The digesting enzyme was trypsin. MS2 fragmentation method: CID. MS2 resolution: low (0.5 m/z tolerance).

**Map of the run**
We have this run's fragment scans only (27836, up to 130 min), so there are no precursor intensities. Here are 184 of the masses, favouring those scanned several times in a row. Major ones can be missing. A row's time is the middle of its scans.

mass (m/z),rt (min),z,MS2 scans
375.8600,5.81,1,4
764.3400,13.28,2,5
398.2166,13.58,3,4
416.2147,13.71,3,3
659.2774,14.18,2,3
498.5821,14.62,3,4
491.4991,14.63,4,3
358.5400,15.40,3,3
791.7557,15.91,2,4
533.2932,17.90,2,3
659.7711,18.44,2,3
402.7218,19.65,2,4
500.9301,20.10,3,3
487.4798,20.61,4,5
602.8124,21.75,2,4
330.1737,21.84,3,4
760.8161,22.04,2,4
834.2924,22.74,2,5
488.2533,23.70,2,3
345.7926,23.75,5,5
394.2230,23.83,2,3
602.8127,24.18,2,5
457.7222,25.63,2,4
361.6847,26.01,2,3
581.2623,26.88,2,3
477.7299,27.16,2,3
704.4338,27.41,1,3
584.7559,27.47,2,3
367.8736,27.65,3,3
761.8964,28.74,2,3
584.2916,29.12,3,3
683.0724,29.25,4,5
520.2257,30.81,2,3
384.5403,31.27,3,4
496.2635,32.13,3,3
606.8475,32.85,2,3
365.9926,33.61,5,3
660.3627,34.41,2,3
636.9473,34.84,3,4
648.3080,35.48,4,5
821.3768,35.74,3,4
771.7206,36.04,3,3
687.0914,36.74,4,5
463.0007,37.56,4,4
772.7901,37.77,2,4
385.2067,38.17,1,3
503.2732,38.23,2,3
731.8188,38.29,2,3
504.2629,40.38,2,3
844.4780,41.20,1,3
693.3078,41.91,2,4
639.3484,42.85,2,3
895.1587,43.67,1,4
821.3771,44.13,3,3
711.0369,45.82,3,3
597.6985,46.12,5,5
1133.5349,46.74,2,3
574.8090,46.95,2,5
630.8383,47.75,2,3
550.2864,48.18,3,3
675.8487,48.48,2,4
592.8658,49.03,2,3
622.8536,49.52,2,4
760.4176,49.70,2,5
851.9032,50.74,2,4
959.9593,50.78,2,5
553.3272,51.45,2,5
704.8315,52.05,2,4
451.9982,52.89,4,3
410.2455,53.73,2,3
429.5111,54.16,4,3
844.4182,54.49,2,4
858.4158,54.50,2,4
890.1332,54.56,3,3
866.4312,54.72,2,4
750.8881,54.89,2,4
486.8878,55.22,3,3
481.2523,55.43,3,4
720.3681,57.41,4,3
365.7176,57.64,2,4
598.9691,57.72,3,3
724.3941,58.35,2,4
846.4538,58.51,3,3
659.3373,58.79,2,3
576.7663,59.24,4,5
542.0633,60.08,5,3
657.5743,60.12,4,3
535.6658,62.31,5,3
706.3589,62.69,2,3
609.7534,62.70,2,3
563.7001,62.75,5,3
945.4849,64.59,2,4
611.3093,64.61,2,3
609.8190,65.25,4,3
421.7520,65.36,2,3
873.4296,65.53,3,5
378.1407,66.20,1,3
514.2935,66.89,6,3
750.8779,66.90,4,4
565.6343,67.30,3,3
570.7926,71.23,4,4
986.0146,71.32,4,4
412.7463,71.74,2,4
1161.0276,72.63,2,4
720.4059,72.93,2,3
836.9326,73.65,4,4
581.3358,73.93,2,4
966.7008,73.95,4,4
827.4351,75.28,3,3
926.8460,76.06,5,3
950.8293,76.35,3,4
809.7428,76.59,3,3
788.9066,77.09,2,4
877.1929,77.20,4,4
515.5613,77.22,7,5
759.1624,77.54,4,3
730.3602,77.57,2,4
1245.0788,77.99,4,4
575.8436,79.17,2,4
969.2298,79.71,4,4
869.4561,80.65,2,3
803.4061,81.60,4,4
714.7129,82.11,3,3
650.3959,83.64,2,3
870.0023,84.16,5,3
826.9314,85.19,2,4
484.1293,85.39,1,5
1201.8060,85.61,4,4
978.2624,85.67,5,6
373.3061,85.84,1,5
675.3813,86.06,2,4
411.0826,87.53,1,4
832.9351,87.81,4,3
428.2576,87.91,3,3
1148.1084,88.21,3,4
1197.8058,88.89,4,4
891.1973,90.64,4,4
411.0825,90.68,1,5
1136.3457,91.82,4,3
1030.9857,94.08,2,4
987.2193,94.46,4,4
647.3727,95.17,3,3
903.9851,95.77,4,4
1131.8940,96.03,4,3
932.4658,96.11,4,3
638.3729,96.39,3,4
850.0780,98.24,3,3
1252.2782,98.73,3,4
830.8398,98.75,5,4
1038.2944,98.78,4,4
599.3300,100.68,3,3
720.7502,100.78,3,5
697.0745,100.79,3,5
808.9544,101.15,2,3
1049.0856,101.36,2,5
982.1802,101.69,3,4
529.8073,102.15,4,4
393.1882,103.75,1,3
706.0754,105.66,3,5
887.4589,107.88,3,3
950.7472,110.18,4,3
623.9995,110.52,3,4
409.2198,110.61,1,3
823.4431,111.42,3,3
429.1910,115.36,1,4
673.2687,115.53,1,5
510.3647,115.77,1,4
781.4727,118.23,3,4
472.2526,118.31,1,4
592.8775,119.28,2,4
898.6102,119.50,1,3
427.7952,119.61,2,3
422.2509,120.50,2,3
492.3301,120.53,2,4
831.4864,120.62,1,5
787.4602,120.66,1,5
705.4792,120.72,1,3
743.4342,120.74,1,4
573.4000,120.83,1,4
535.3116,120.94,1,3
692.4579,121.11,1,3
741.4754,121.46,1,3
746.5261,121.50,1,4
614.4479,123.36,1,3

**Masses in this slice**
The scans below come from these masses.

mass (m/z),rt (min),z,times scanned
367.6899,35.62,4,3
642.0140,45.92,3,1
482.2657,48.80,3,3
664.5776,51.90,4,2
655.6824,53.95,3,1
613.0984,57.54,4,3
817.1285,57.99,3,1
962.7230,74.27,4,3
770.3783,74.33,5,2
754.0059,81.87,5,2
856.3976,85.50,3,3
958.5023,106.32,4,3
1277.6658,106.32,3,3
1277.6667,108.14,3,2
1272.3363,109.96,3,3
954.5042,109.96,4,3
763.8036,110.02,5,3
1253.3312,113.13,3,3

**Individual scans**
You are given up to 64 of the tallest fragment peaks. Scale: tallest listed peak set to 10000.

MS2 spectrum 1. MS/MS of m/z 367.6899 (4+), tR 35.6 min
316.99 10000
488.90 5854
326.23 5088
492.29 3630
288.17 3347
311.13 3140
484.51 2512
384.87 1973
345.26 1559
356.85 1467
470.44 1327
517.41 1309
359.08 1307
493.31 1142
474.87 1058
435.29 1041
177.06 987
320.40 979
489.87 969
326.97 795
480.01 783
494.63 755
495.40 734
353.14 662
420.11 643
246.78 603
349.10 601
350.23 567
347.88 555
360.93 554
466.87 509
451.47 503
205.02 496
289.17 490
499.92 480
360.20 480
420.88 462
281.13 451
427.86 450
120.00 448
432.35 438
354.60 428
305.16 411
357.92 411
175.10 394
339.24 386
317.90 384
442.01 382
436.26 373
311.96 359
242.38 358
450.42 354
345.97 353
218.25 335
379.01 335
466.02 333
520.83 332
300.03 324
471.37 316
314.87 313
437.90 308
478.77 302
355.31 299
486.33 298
Candidate: C[Carbamidomethyl]RQ[Ammonia-loss]TGRPHGFLR - 85%
Explained peaks: b2 = 316.99 | b8++ = 488.90 | b8+++ = 326.23 | y4 = 492.29 | y2 = 288.17 | y10+++ = 384.87 | b9+++ = 345.26 | y8++ = 470.44 | b9++ = 517.41 | y4 isotope = 493.31 | y3 = 435.29 | imm(F) = 120.00 | y1 = 175.10 | y3 isotope = 436.26

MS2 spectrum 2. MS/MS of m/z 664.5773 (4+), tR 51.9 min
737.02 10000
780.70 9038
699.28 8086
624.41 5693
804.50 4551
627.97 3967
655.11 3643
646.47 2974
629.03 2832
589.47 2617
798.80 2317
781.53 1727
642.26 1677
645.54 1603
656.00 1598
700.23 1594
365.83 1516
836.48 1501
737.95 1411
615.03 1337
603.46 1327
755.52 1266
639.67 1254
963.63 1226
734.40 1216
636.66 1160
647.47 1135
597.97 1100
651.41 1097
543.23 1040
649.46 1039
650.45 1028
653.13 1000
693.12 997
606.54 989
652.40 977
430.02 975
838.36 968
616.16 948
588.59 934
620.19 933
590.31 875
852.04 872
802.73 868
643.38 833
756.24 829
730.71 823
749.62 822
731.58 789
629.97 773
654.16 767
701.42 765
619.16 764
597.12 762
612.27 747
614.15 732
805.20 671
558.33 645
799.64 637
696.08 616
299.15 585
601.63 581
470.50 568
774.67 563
Candidate: SGTAMLVDDYGHHPTEVDATIKAAR - 90%
Explained peaks: y20+++ = 737.02 | y21+++ or b22+++ = 780.70 | y19+++ = 699.28 | b12++ = 624.41 | y22+++ or b23+++ = 804.50 | y17+++ = 627.97 | b7-H2O or y6-NH3 = 642.26 | b18++ = 963.63 | y12++ = 636.66 | b6-H2O = 543.23 | y5 = 558.33 | y13-H2O++ = 696.08 | y13+++ = 470.50

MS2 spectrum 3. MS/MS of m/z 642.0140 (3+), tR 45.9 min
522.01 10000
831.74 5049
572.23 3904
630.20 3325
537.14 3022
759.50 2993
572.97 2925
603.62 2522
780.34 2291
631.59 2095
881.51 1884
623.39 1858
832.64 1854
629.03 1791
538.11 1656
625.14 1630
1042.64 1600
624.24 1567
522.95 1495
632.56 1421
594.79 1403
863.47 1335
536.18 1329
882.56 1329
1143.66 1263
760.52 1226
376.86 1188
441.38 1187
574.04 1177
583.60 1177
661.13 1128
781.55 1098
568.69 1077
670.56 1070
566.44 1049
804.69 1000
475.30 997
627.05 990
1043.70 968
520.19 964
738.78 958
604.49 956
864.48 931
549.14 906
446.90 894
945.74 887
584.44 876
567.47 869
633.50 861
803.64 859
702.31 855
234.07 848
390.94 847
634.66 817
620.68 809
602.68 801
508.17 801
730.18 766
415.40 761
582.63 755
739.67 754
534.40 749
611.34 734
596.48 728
Candidate: NFGKHPVTPWGVQTK[Acetyl]GK selected as M+1 - 98%
Explained peaks: y9++ = 522.01 | y15++ = 831.74 | y10++ = 572.23 | y7 = 759.50 | b8 = 881.51 | y9 = 1042.64 | b8-H2O = 863.47 | b8 isotope = 882.56 | y10 = 1143.66 | y7 isotope = 760.52 | b12++ = 661.13 | y12++ = 670.56 | y4 = 475.30 | y9 isotope = 1043.70 | b8-H2O isotope = 864.48 | y6 = 702.31 | b7++ = 390.94 | y13-H2O++ = 730.18 | b11++ = 611.34

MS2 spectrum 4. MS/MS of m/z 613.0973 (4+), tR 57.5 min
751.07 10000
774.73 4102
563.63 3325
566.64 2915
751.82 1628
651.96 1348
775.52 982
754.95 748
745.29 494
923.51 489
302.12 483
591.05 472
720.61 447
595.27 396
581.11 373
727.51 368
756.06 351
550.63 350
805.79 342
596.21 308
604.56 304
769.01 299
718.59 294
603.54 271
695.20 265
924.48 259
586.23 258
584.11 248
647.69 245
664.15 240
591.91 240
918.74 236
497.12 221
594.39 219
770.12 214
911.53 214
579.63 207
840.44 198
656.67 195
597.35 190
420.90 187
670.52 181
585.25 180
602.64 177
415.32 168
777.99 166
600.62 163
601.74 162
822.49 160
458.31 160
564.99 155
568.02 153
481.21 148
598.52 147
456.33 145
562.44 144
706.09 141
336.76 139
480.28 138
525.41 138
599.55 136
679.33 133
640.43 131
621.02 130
Candidate: KAPAEPQRYDAVLVAIGRVPNGK - 99%
Explained peaks: y21+++ = 751.07 | y22+++ = 774.73 | y18+++ = 651.96 | b13++ = 720.61 | y7 = 727.51 | y13++ = 647.69 | b6 = 594.39 | y9 = 911.53

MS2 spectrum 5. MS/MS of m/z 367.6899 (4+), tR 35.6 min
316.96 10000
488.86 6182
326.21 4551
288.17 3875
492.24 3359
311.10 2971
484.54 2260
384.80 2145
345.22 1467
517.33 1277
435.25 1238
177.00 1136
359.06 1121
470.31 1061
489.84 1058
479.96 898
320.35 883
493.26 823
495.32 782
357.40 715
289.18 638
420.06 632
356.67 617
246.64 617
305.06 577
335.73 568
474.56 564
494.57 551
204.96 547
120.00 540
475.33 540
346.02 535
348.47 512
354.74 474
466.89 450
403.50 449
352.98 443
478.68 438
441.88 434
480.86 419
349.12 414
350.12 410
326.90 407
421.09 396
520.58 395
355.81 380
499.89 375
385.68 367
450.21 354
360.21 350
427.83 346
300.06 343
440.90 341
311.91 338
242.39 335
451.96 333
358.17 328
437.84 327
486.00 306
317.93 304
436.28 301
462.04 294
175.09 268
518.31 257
Same precursor as scan 1 and at about the same time. Recurring here: that scan's b9++, b9+++, y1, y2, y3, y4, y8++ and y10+++.
Candidate: C[Carbamidomethyl]RQ[Ammonia-loss]TGRPHGFLR - 85%
Explained peaks: b2 = 316.96 | b8++ = 488.86 | b8+++ = 326.21 | y2 = 288.17 | y4 = 492.24 | y10+++ = 384.80 | b9+++ = 345.22 | b9++ = 517.33 | y3 = 435.25 | y8++ = 470.31 | b8-H2O++ = 479.96 | y4 isotope = 493.26 | imm(F) = 120.00 | y3 isotope = 436.28 | y1 = 175.09

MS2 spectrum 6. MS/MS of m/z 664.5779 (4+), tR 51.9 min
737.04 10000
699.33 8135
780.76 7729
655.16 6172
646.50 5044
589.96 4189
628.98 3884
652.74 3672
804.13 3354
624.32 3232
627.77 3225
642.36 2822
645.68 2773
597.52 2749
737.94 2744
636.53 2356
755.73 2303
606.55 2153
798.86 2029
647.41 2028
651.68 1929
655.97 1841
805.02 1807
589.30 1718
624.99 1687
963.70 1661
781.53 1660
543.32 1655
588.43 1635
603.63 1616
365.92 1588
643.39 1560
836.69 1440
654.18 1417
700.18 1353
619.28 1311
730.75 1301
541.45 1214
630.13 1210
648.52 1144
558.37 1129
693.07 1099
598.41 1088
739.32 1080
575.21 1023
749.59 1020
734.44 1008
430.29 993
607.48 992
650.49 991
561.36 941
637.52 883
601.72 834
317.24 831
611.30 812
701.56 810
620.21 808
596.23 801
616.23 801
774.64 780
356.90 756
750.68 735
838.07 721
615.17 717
The same precursor as scan 2 and at about the same time. Recurring here: that scan's b12++, b18++, y5, y12++, y17+++, y19+++ and y20+++.
Candidate: SGTAMLVDDYGHHPTEVDATIKAAR - 99%
Explained peaks: y20+++ = 737.04 | y19+++ = 699.33 | y21+++ or b22+++ = 780.76 | y22+++ or b23+++ = 804.13 | b12++ = 624.32 | y17+++ = 627.77 | b7-H2O or y6-NH3 = 642.36 | y12++ = 636.53 | b18++ = 963.70 | b6-H2O = 543.32 | y7++ = 365.92 | y5 = 558.37 | b13++ = 693.07 | b6 = 561.36 | y3 or b4 = 317.24 | y7-H2O++ = 356.90 | y23+++ = 838.07 | b12-H2O++ = 615.17

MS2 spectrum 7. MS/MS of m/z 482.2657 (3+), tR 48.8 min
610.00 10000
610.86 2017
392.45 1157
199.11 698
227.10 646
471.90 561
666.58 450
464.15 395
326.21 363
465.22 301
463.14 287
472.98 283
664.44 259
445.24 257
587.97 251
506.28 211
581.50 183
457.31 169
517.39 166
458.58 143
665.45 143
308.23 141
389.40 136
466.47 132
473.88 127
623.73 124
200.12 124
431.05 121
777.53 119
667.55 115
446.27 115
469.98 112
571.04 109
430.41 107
Candidate: unknown

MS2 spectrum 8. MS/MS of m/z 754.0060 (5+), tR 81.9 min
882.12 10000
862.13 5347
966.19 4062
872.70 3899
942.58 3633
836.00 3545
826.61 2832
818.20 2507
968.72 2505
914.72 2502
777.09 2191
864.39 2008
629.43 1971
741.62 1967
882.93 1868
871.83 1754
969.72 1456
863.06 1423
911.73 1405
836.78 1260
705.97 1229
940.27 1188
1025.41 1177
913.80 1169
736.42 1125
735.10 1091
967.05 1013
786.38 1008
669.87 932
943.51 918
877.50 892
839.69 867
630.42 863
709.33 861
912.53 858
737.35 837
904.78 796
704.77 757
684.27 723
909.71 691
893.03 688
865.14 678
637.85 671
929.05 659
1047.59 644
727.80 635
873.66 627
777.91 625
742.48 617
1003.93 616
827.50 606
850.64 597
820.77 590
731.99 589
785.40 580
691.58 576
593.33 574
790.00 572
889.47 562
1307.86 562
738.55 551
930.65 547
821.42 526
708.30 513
Candidate: IEALAEDFSDKHHALFLGRGDQYPIALEGALKLK - 90%
Explained peaks: b26+++ = 966.19 | y9 = 942.58 | y6 = 629.43 | y20+++ = 735.10 | y9 isotope = 943.51 | b15++ = 839.69 | y6 isotope = 630.42 | b8 = 889.47 | b23++ = 1307.86

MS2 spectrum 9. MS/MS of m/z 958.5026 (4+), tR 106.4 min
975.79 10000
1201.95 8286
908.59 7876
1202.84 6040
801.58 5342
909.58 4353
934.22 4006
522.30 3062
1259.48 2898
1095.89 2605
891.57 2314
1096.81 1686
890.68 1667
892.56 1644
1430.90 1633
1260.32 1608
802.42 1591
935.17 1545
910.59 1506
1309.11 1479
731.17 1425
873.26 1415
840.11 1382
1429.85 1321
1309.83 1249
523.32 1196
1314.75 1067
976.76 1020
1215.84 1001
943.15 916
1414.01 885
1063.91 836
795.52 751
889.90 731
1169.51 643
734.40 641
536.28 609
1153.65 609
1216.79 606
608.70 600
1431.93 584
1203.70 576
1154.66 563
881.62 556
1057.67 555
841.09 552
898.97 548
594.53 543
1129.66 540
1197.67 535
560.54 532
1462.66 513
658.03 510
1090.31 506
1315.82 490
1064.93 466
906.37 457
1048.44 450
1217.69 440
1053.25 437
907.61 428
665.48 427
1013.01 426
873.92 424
Candidate: LIAGPAANSLPPIVDPDPLIPC[Carbamidomethyl]DLM[Oxidation]DGRDAFLTLAR - 90%
Explained peaks: y21++ = 1201.95 | b10 = 908.59 | y21+++ = 801.58 | b10 isotope = 909.58 | y16++ = 934.22 | y22++ = 1259.48 | y19++ = 1095.89 | b10-NH3 = 891.57 | b10-NH3 isotope = 892.56 | y23++ = 1309.11 | y22+++ = 840.11 | b15 = 1429.85 | b14 = 1314.75 | b13 = 1215.84 | y25+++ = 943.15 | y25++ = 1414.01 | b9 = 795.52 | b13 isotope = 1216.79 | b7 = 594.53 | b13-H2O = 1197.67 | y10++ = 560.54 | b14 isotope = 1315.82 | y8 = 906.37

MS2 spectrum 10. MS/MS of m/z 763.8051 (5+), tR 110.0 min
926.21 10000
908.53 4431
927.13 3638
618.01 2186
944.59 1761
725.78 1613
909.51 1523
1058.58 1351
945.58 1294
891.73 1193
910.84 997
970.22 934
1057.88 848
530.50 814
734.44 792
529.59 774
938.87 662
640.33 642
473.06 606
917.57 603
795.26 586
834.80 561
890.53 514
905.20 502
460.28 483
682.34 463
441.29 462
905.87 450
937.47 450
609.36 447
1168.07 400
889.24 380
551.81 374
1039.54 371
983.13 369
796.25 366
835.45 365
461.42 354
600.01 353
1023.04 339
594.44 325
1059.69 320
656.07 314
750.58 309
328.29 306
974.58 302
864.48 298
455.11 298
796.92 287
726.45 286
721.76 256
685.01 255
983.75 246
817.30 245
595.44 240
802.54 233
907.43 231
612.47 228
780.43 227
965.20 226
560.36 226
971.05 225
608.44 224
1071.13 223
Candidate: LIAGPAANSLPPIVDPDPLIPC[Carbamidomethyl]DLMDGRDAFLTLAR - 90%
Explained peaks: y16++ or b19++ = 926.21 | b10 = 908.53 | y11++ = 618.01 | y19+++ = 725.78 | b10 isotope = 909.51 | y26+++ = 970.22 | b10-H2O = 890.53 | y4 = 460.28 | b7 = 594.44

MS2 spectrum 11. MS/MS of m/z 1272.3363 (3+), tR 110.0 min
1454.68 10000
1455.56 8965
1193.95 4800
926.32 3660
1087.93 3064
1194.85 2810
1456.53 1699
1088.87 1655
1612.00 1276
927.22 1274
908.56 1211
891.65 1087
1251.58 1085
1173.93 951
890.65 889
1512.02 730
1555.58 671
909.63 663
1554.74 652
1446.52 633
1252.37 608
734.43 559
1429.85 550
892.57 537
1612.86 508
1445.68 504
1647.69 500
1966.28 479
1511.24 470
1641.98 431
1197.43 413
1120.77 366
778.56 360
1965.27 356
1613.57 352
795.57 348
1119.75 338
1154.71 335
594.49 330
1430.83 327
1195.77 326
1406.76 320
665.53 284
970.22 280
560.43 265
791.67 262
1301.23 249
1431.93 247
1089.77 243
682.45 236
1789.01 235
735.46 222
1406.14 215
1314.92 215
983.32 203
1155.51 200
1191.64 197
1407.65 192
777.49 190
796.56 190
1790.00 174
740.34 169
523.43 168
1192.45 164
Compared with scan 9, the neutral mass is about 15.99 Da lighter. Shared peaks include scan 9's b7, b9, b10, b14, b15 and y10++. Moved by the same mass, divided by the ion's charge: that scan's y19++ to 1087.93, y21++ to 1193.95, y22++ to 1251.58.
Candidate: LIAGPAANSLPPIVDPDPLIPC[Carbamidomethyl]DLMDGRDAFLTLAR - 90%
Explained peaks: y26++ = 1454.68 | y21++ = 1193.95 | b19++ or y16++ = 926.32 | y19++ = 1087.93 | b10 = 908.56 | b10-NH3 = 891.65 | y22++ = 1251.58 | b10-H2O = 890.65 | b10 isotope = 909.63 | b15 = 1429.85 | b10-NH3 isotope = 892.57 | b20 isotope = 1966.28 | b17 = 1641.98 | b9-NH3 = 778.56 | b20 = 1965.27 | b9 = 795.57 | y10 = 1119.75 | b7 = 594.49 | b15 isotope = 1430.83 | y10++ = 560.43 | y7 = 791.67 | b14 = 1314.92 | b20++ = 983.32 | b9 isotope = 796.56 | b6 = 523.43

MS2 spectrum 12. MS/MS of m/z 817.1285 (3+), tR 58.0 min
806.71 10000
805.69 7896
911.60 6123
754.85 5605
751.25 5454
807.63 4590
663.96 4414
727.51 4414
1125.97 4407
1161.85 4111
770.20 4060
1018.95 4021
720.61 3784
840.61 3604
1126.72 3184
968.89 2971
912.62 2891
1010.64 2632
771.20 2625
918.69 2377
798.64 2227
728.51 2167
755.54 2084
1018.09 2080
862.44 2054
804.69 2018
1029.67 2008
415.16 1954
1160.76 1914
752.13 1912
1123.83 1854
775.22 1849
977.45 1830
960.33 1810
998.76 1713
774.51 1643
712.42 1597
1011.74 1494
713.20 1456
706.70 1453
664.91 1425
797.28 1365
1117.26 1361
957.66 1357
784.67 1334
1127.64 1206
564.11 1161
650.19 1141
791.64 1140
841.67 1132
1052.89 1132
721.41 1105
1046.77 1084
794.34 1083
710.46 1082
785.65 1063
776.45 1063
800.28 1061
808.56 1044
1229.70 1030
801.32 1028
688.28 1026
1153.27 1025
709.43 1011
Same neutral mass as scan 4, at another charge and at about the same time. The peaks in common include that scan's b13++, y7, y9 and y21+++.
Candidate: KAPAEPQRYDAVLVAIGRVPNGK - 90%
Explained peaks: b15++ = 805.69 | y9 = 911.60 | y21+++ = 751.25 | b12++ = 663.96 | y7 = 727.51 | y21++ = 1125.97 | b14++ = 770.20 | b13++ = 720.61 | y8 = 840.61 | y9 isotope = 912.62 | y10 = 1010.64 | y7 isotope = 728.51 | b19++ = 1018.09 | b16++ = 862.44 | y4 = 415.16 | y11 or b21++ = 1123.83 | y18++ = 977.45 | y10 isotope = 1011.74 | y8 isotope = 841.67 | y7-NH3 = 710.46 | y7-H2O = 709.43

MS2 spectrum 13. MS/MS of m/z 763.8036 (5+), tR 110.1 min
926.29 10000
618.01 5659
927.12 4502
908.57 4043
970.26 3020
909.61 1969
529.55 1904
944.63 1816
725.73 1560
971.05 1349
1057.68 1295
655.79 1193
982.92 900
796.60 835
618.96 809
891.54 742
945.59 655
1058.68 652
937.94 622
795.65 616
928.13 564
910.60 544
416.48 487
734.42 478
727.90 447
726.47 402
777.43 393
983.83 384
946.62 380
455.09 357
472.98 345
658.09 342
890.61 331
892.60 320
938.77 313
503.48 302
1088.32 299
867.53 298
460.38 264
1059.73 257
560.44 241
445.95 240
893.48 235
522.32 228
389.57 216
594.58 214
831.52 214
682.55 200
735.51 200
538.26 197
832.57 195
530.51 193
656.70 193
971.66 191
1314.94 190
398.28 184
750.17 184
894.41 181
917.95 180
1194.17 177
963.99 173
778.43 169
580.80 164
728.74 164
The same precursor as scan 10 and at about the same time. Shared peaks include scan 10's b10, y4, y11++, y19+++ and y26+++.
Candidate: LIAGPAANSLPPIVDPDPLIPC[Carbamidomethyl]DLMDGRDAFLTLAR - 90%
Explained peaks: b19++ or y16++ = 926.29 | y11++ = 618.01 | b10 = 908.57 | y26+++ = 970.26 | b10 isotope = 909.61 | y19+++ = 725.73 | b20++ or y17++ = 982.92 | b10-NH3 = 891.54 | b9-H2O = 777.43 | b10-H2O = 890.61 | b10-NH3 isotope = 892.60 | y4 = 460.38 | y10++ = 560.44 | b9-H2O isotope = 778.43

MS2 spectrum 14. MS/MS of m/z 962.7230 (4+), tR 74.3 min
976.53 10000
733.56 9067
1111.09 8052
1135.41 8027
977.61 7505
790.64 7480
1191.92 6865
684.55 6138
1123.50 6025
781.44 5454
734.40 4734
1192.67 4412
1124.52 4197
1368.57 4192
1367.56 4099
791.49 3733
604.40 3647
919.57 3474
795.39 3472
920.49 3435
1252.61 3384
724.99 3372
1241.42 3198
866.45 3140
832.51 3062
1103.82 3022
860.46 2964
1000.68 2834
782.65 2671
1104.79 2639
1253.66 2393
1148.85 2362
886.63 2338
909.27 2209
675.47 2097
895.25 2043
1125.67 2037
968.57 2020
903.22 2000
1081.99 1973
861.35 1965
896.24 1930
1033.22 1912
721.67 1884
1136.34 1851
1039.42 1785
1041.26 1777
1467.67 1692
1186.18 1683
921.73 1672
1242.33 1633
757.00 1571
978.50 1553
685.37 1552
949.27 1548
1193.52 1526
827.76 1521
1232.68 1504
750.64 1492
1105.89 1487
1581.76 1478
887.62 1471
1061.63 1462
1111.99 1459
Candidate: EFGGKPEDEQLHVLPLYKVSDVDEFGSVEAQEEK - 99%
Explained peaks: y9 = 976.53 | y6 = 733.56 | y20++ = 1135.41 | y9 isotope = 977.61 | b14++ = 790.64 | b21++ or y21++ = 1191.92 | b12++ or y12++ = 684.55 | y10 = 1123.50 | y6 isotope = 734.40 | y10 isotope = 1124.52 | y12 or b12 = 1367.56 | y5 = 604.40 | y8 = 919.57 | y11 = 1252.61 | y19+++ = 724.99 | y22++ or b22++ = 1241.42 | b23+++ = 866.45 | y7 = 832.51 | b8 = 860.46 | y11 isotope = 1253.66 | b31+++ = 1148.85 | b8 isotope = 861.35 | b28+++ = 1039.42 | b18++ = 1041.26 | y14 = 1581.76

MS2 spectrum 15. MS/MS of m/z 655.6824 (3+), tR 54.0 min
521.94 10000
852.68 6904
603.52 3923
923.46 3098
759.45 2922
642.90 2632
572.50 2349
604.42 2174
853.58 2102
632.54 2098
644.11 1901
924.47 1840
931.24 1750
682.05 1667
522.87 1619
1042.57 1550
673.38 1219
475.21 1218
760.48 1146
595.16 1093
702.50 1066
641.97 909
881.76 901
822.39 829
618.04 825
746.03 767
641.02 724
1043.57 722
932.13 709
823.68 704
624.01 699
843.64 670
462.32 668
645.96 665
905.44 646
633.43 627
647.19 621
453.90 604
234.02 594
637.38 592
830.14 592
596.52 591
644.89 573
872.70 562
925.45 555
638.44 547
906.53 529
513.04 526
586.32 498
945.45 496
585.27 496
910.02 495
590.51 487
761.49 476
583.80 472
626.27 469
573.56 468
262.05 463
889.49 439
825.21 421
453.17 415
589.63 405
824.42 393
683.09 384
Candidate: NFGK[Acetyl]HPVTPWGVQTK[Acetyl]GK - 90%
Explained peaks: y9++ = 521.94 | y15++ = 852.68 | y5 or b10++ = 603.52 | b8 = 923.46 | y7 = 759.45 | y10++ = 572.50 | b11++ = 632.54 | b8 isotope = 924.47 | b12++ = 682.05 | y9 = 1042.57 | y4 = 475.21 | y7 isotope = 760.48 | y6 = 702.50 | b15++ = 881.76 | b7 = 822.39 | y16+++ = 618.04 | b13++ = 746.03 | y9 isotope = 1043.57 | b8++ = 462.32 | b8-H2O = 905.44 | a2 = 234.02 | y5-NH3 = 586.32 | y8 = 945.45 | b16++ = 910.02 | b5 = 626.27 | b2 = 262.05

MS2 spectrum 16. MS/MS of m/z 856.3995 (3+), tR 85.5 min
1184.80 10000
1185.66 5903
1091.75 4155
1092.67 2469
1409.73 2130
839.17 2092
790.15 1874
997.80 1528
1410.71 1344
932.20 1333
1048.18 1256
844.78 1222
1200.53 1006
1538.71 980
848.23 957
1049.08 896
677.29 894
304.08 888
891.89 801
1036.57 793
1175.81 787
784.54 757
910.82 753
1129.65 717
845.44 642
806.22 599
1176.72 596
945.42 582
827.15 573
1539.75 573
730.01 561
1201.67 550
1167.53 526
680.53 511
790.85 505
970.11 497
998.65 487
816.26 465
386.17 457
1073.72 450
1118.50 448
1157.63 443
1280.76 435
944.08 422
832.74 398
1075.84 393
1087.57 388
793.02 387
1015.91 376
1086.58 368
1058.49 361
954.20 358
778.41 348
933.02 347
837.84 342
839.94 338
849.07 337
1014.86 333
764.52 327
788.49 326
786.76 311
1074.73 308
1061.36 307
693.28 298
Candidate: AQWSTMC[Carbamidomethyl]MLVELHTQSQDRFV - 99%
Explained peaks: y19++ = 1184.80 | y18++ = 1091.75 | y19+++ = 790.15 | y16++ = 997.80 | y15++ = 932.20 | y17++ = 1048.18 | b14++ = 844.78 | b7-NH3 = 848.23 | a6 = 677.29 | y12++ = 730.01 | y11++ = 680.53 | b3 = 386.17 | b7-NH3 isotope = 849.07 | y13++ = 786.76

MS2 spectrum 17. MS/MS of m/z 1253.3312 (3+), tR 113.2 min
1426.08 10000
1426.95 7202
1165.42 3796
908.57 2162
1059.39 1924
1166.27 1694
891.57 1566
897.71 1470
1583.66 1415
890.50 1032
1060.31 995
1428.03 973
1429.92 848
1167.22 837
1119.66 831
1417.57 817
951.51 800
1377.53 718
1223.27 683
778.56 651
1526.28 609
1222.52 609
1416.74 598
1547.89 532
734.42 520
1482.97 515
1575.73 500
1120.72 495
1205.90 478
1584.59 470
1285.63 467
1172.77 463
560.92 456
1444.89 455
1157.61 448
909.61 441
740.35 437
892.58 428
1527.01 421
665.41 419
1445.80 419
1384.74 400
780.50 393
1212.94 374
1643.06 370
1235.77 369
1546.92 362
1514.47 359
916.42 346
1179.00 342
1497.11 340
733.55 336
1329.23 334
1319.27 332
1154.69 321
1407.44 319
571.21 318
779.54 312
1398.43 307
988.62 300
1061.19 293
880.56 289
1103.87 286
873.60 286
Relative to scan 11, this peptide measures about 57.02 Da lighter. Recurring here: scan 11's b10, b15 and y10. Moved by the same mass, divided by the ion's charge: that scan's y19++ to 1059.39, y21++ to 1165.42, y26++ to 1426.08.
Candidate: LIAGPAANSLPPIVDPDPLIPCDLMDGRDAFLTLAR - 90%
Explained peaks: y26++ = 1426.08 | y21++ = 1165.42 | b10 = 908.57 | y19++ = 1059.39 | b10-NH3 = 891.57 | y16++ = 897.71 | b10-H2O = 890.50 | b15 = 1429.92 | y10 = 1119.66 | b28-H2O++ or y26-NH3++ = 1417.57 | y25++ = 1377.53 | y14-H2O = 1575.73 | y10 isotope = 1120.72 | b10 isotope = 909.61 | b10-NH3 isotope = 892.58 | b16 = 1527.01

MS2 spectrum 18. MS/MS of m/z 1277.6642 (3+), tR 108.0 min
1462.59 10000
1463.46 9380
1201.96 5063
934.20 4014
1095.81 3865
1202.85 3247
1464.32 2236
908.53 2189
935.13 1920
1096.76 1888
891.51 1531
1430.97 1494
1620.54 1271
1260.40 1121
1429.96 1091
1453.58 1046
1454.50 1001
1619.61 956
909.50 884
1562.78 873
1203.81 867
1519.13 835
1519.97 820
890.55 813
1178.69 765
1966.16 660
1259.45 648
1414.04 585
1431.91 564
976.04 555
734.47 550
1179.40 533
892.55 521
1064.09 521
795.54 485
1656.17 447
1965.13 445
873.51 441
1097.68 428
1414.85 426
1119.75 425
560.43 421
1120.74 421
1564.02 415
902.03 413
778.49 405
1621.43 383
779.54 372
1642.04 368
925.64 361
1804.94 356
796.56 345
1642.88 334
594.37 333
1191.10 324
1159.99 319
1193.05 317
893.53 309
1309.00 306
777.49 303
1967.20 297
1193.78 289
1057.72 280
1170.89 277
Same neutral mass as scan 9, at another charge, but 2 min later. Recurring here: scan 9's b10, b15, y10++, y16++, y19++, y21++, y22++ and y25++.
Candidate: LIAGPAANSLPPIVDPDPLIPC[Carbamidomethyl]DLM[Oxidation]DGRDAFLTLAR - 90%
Explained peaks: y26++ = 1462.59 | y21++ = 1201.96 | y16++ = 934.20 | y19++ = 1095.81 | b10 = 908.53 | b10-NH3 = 891.51 | b15 = 1429.96 | y26-H2O++ or y26-NH3++ = 1453.58 | y29++ = 1619.61 | b10 isotope = 909.50 | y28++ = 1562.78 | y27++ = 1519.13 | b10-H2O = 890.55 | b20 isotope = 1966.16 | y22++ = 1259.45 | y25++ = 1414.04 | b10-NH3 isotope = 892.55 | b9 = 795.54 | b20 = 1965.13 | y10 = 1119.75 | y10++ = 560.43 | b9-NH3 = 778.49 | b17 = 1642.04 | b17 isotope = 1642.88 | b7 = 594.37 | b9-H2O = 777.49

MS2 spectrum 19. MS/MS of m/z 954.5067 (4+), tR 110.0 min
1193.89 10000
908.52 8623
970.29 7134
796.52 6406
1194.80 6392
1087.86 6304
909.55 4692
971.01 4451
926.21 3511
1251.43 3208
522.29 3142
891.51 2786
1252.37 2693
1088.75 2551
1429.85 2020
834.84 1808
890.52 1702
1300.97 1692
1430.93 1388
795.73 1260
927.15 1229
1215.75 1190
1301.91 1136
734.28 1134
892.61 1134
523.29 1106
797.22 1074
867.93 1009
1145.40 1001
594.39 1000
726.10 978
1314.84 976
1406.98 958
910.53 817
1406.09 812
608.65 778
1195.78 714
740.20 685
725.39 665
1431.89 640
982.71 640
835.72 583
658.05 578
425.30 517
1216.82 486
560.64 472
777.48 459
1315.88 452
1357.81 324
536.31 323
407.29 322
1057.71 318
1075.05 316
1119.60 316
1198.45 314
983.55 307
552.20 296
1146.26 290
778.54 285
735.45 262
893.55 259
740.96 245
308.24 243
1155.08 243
The same neutral mass as scan 10, at another charge and at about the same time. Recurring here: that scan's b7, b10 and y26+++.
Candidate: LIAGPAANSLPPIVDPDPLIPC[Carbamidomethyl]DLMDGRDAFLTLAR - 90%
Explained peaks: y21++ = 1193.89 | b10 = 908.52 | y26+++ = 970.29 | y21+++ = 796.52 | y19++ = 1087.86 | b10 isotope = 909.55 | y16++ or b19++ = 926.21 | y22++ = 1251.43 | b10-NH3 = 891.51 | b15 = 1429.85 | y22+++ = 834.84 | b10-H2O = 890.52 | y23++ = 1300.97 | b15 isotope = 1430.93 | b13 = 1215.75 | b10-NH3 isotope = 892.61 | y20++ = 1145.40 | b7 = 594.39 | b14 = 1314.84 | y25++ = 1406.09 | y13++ = 740.20 | y17++ = 982.71 | b13 isotope = 1216.82 | y10++ = 560.64 | b9-H2O = 777.48 | b14 isotope = 1315.88 | y10 = 1119.60 | b9-H2O isotope = 778.54

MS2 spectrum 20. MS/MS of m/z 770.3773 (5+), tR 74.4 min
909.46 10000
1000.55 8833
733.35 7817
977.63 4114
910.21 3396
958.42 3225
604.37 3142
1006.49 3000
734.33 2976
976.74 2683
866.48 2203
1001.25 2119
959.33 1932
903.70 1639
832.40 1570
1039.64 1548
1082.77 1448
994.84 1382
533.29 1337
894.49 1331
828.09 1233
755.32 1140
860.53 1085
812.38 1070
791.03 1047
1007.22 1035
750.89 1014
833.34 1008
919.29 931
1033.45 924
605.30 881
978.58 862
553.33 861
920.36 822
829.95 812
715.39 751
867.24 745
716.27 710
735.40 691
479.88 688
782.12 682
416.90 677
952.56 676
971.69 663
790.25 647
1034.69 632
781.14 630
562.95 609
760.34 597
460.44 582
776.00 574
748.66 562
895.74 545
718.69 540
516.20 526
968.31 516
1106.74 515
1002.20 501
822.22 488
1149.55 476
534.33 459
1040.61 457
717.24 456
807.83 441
Same neutral mass as scan 14, at another charge and at about the same time. Recurring here: scan 14's b23+++, y5, y6 and y7.
Candidate: EFGGKPEDEQLHVLPLYKVSDVDEFGSVEAQEEK - 90%
Explained peaks: b24+++ = 909.46 | y6 = 733.35 | b25+++ = 958.42 | y5 = 604.37 | b27+++ = 1006.49 | y6 isotope = 734.33 | b23+++ = 866.48 | y7 = 832.40 | y4 = 533.29 | y22+++ or b22+++ = 828.09 | y7 isotope = 833.34 | y5 isotope = 605.30 | y6-H2O = 715.39 | y7++ = 416.90 | y8++ = 460.44 | y4 isotope = 534.33

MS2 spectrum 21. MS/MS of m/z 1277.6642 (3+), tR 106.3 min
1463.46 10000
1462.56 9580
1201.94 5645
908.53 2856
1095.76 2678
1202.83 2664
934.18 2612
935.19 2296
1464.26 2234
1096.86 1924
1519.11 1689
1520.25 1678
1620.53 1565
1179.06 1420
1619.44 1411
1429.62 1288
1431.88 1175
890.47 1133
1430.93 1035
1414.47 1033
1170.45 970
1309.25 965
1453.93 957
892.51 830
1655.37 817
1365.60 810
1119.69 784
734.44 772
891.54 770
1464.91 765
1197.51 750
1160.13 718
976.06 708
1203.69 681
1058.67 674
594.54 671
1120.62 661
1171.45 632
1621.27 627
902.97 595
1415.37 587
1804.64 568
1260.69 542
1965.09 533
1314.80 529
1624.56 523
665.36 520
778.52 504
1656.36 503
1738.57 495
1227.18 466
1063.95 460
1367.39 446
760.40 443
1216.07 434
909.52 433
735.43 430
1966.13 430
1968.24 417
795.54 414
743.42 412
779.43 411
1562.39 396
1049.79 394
Same precursor as scan 18, but 2 min earlier. The peaks in common include that scan's y10, y16++, y19++, y21++, y26++, y27++, y28++ and y29++.
Candidate: LIAGPAANSLPPIVDPDPLIPC[Carbamidomethyl]DLM[Oxidation]DGRDAFLTLAR - 90%
Explained peaks: b28++ = 1463.46 | y26++ = 1462.56 | y21++ = 1201.94 | b10 = 908.53 | y19++ = 1095.76 | y16++ = 934.18 | y27++ = 1519.11 | y29++ = 1619.44 | b15 = 1429.62 | b10-H2O = 890.47 | y24++ = 1365.60 | y10 = 1119.69 | b7 = 594.54 | y10 isotope = 1120.62 | b20 = 1965.09 | b14 = 1314.80 | b9-NH3 = 778.52 | b10 isotope = 909.52 | b20 isotope = 1966.13 | b9 = 795.54 | y28++ = 1562.39

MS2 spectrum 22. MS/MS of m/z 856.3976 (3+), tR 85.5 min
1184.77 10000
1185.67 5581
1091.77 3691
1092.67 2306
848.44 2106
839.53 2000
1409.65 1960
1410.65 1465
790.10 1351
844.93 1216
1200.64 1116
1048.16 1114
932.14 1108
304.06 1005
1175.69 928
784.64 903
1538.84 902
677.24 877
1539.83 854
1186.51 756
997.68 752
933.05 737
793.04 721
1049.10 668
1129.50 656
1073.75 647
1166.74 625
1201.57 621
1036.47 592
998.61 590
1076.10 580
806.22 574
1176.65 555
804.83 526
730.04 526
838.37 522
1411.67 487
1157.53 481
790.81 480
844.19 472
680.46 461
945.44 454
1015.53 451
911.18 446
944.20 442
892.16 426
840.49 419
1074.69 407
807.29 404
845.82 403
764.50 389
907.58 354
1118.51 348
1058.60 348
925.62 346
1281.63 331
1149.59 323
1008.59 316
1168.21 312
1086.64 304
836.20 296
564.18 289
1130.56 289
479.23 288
The same precursor as scan 16 and at about the same time. Shared peaks include scan 16's y11++, y12++, y15++, y16++, y17++, y18++, y19++ and y19+++.
Candidate: AQWSTMC[Carbamidomethyl]MLVELHTQSQDRFV - 90%
Explained peaks: y19++ = 1184.77 | y18++ = 1091.77 | b7-NH3 = 848.44 | y19+++ = 790.10 | b14++ = 844.93 | y17++ = 1048.16 | y15++ = 932.14 | y19-H2O++ = 1175.69 | a6 = 677.24 | y16++ = 997.68 | y12++ = 730.04 | y11++ = 680.46

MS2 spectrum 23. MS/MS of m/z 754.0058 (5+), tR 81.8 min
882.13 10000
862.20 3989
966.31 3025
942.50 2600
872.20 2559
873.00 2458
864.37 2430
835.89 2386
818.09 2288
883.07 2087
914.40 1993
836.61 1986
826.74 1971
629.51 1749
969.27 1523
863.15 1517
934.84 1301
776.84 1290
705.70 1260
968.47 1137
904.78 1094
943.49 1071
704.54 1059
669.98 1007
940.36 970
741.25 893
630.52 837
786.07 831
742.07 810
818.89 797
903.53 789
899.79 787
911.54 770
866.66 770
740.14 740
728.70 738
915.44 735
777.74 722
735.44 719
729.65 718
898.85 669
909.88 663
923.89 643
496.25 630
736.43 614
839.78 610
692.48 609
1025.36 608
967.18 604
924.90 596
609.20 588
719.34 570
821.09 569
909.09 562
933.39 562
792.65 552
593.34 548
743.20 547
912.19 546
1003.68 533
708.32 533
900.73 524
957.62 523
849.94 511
The same precursor as scan 8 and at about the same time. The peaks in common include scan 8's b26+++, y6 and y9.
Candidate: IEALAEDFSDKHHALFLGRGDQYPIALEGALKLK - 90%
Explained peaks: b26+++ = 966.31 | y9 = 942.50 | y6 = 629.51 | y9 isotope = 943.49 | y6 isotope = 630.52

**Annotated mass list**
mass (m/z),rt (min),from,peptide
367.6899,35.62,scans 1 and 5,C[Carbamidomethyl]RQ[Ammonia-loss]TGRPHGFLR
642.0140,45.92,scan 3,NFGKHPVTPWGVQTK[Acetyl]GK selected as M+1
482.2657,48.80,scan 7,unlabelled
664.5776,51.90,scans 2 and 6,SGTAMLVDDYGHHPTEVDATIKAAR
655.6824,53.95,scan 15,NFGK[Acetyl]HPVTPWGVQTK[Acetyl]GK
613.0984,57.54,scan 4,KAPAEPQRYDAVLVAIGRVPNGK
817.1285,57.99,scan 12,KAPAEPQRYDAVLVAIGRVPNGK
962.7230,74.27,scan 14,EFGGKPEDEQLHVLPLYKVSDVDEFGSVEAQEEK
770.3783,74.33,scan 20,EFGGKPEDEQLHVLPLYKVSDVDEFGSVEAQEEK
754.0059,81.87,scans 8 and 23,IEALAEDFSDKHHALFLGRGDQYPIALEGALKLK
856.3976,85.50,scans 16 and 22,AQWSTMC[Carbamidomethyl]MLVELHTQSQDRFV
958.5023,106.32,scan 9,LIAGPAANSLPPIVDPDPLIPC[Carbamidomethyl]DLM[Oxidation]DGRDAFLTLAR
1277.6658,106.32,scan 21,LIAGPAANSLPPIVDPDPLIPC[Carbamidomethyl]DLM[Oxidation]DGRDAFLTLAR
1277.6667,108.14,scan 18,LIAGPAANSLPPIVDPDPLIPC[Carbamidomethyl]DLM[Oxidation]DGRDAFLTLAR
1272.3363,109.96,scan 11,LIAGPAANSLPPIVDPDPLIPC[Carbamidomethyl]DLMDGRDAFLTLAR
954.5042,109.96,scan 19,LIAGPAANSLPPIVDPDPLIPC[Carbamidomethyl]DLMDGRDAFLTLAR
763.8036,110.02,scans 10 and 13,LIAGPAANSLPPIVDPDPLIPC[Carbamidomethyl]DLMDGRDAFLTLAR
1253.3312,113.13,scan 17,LIAGPAANSLPPIVDPDPLIPCDLMDGRDAFLTLAR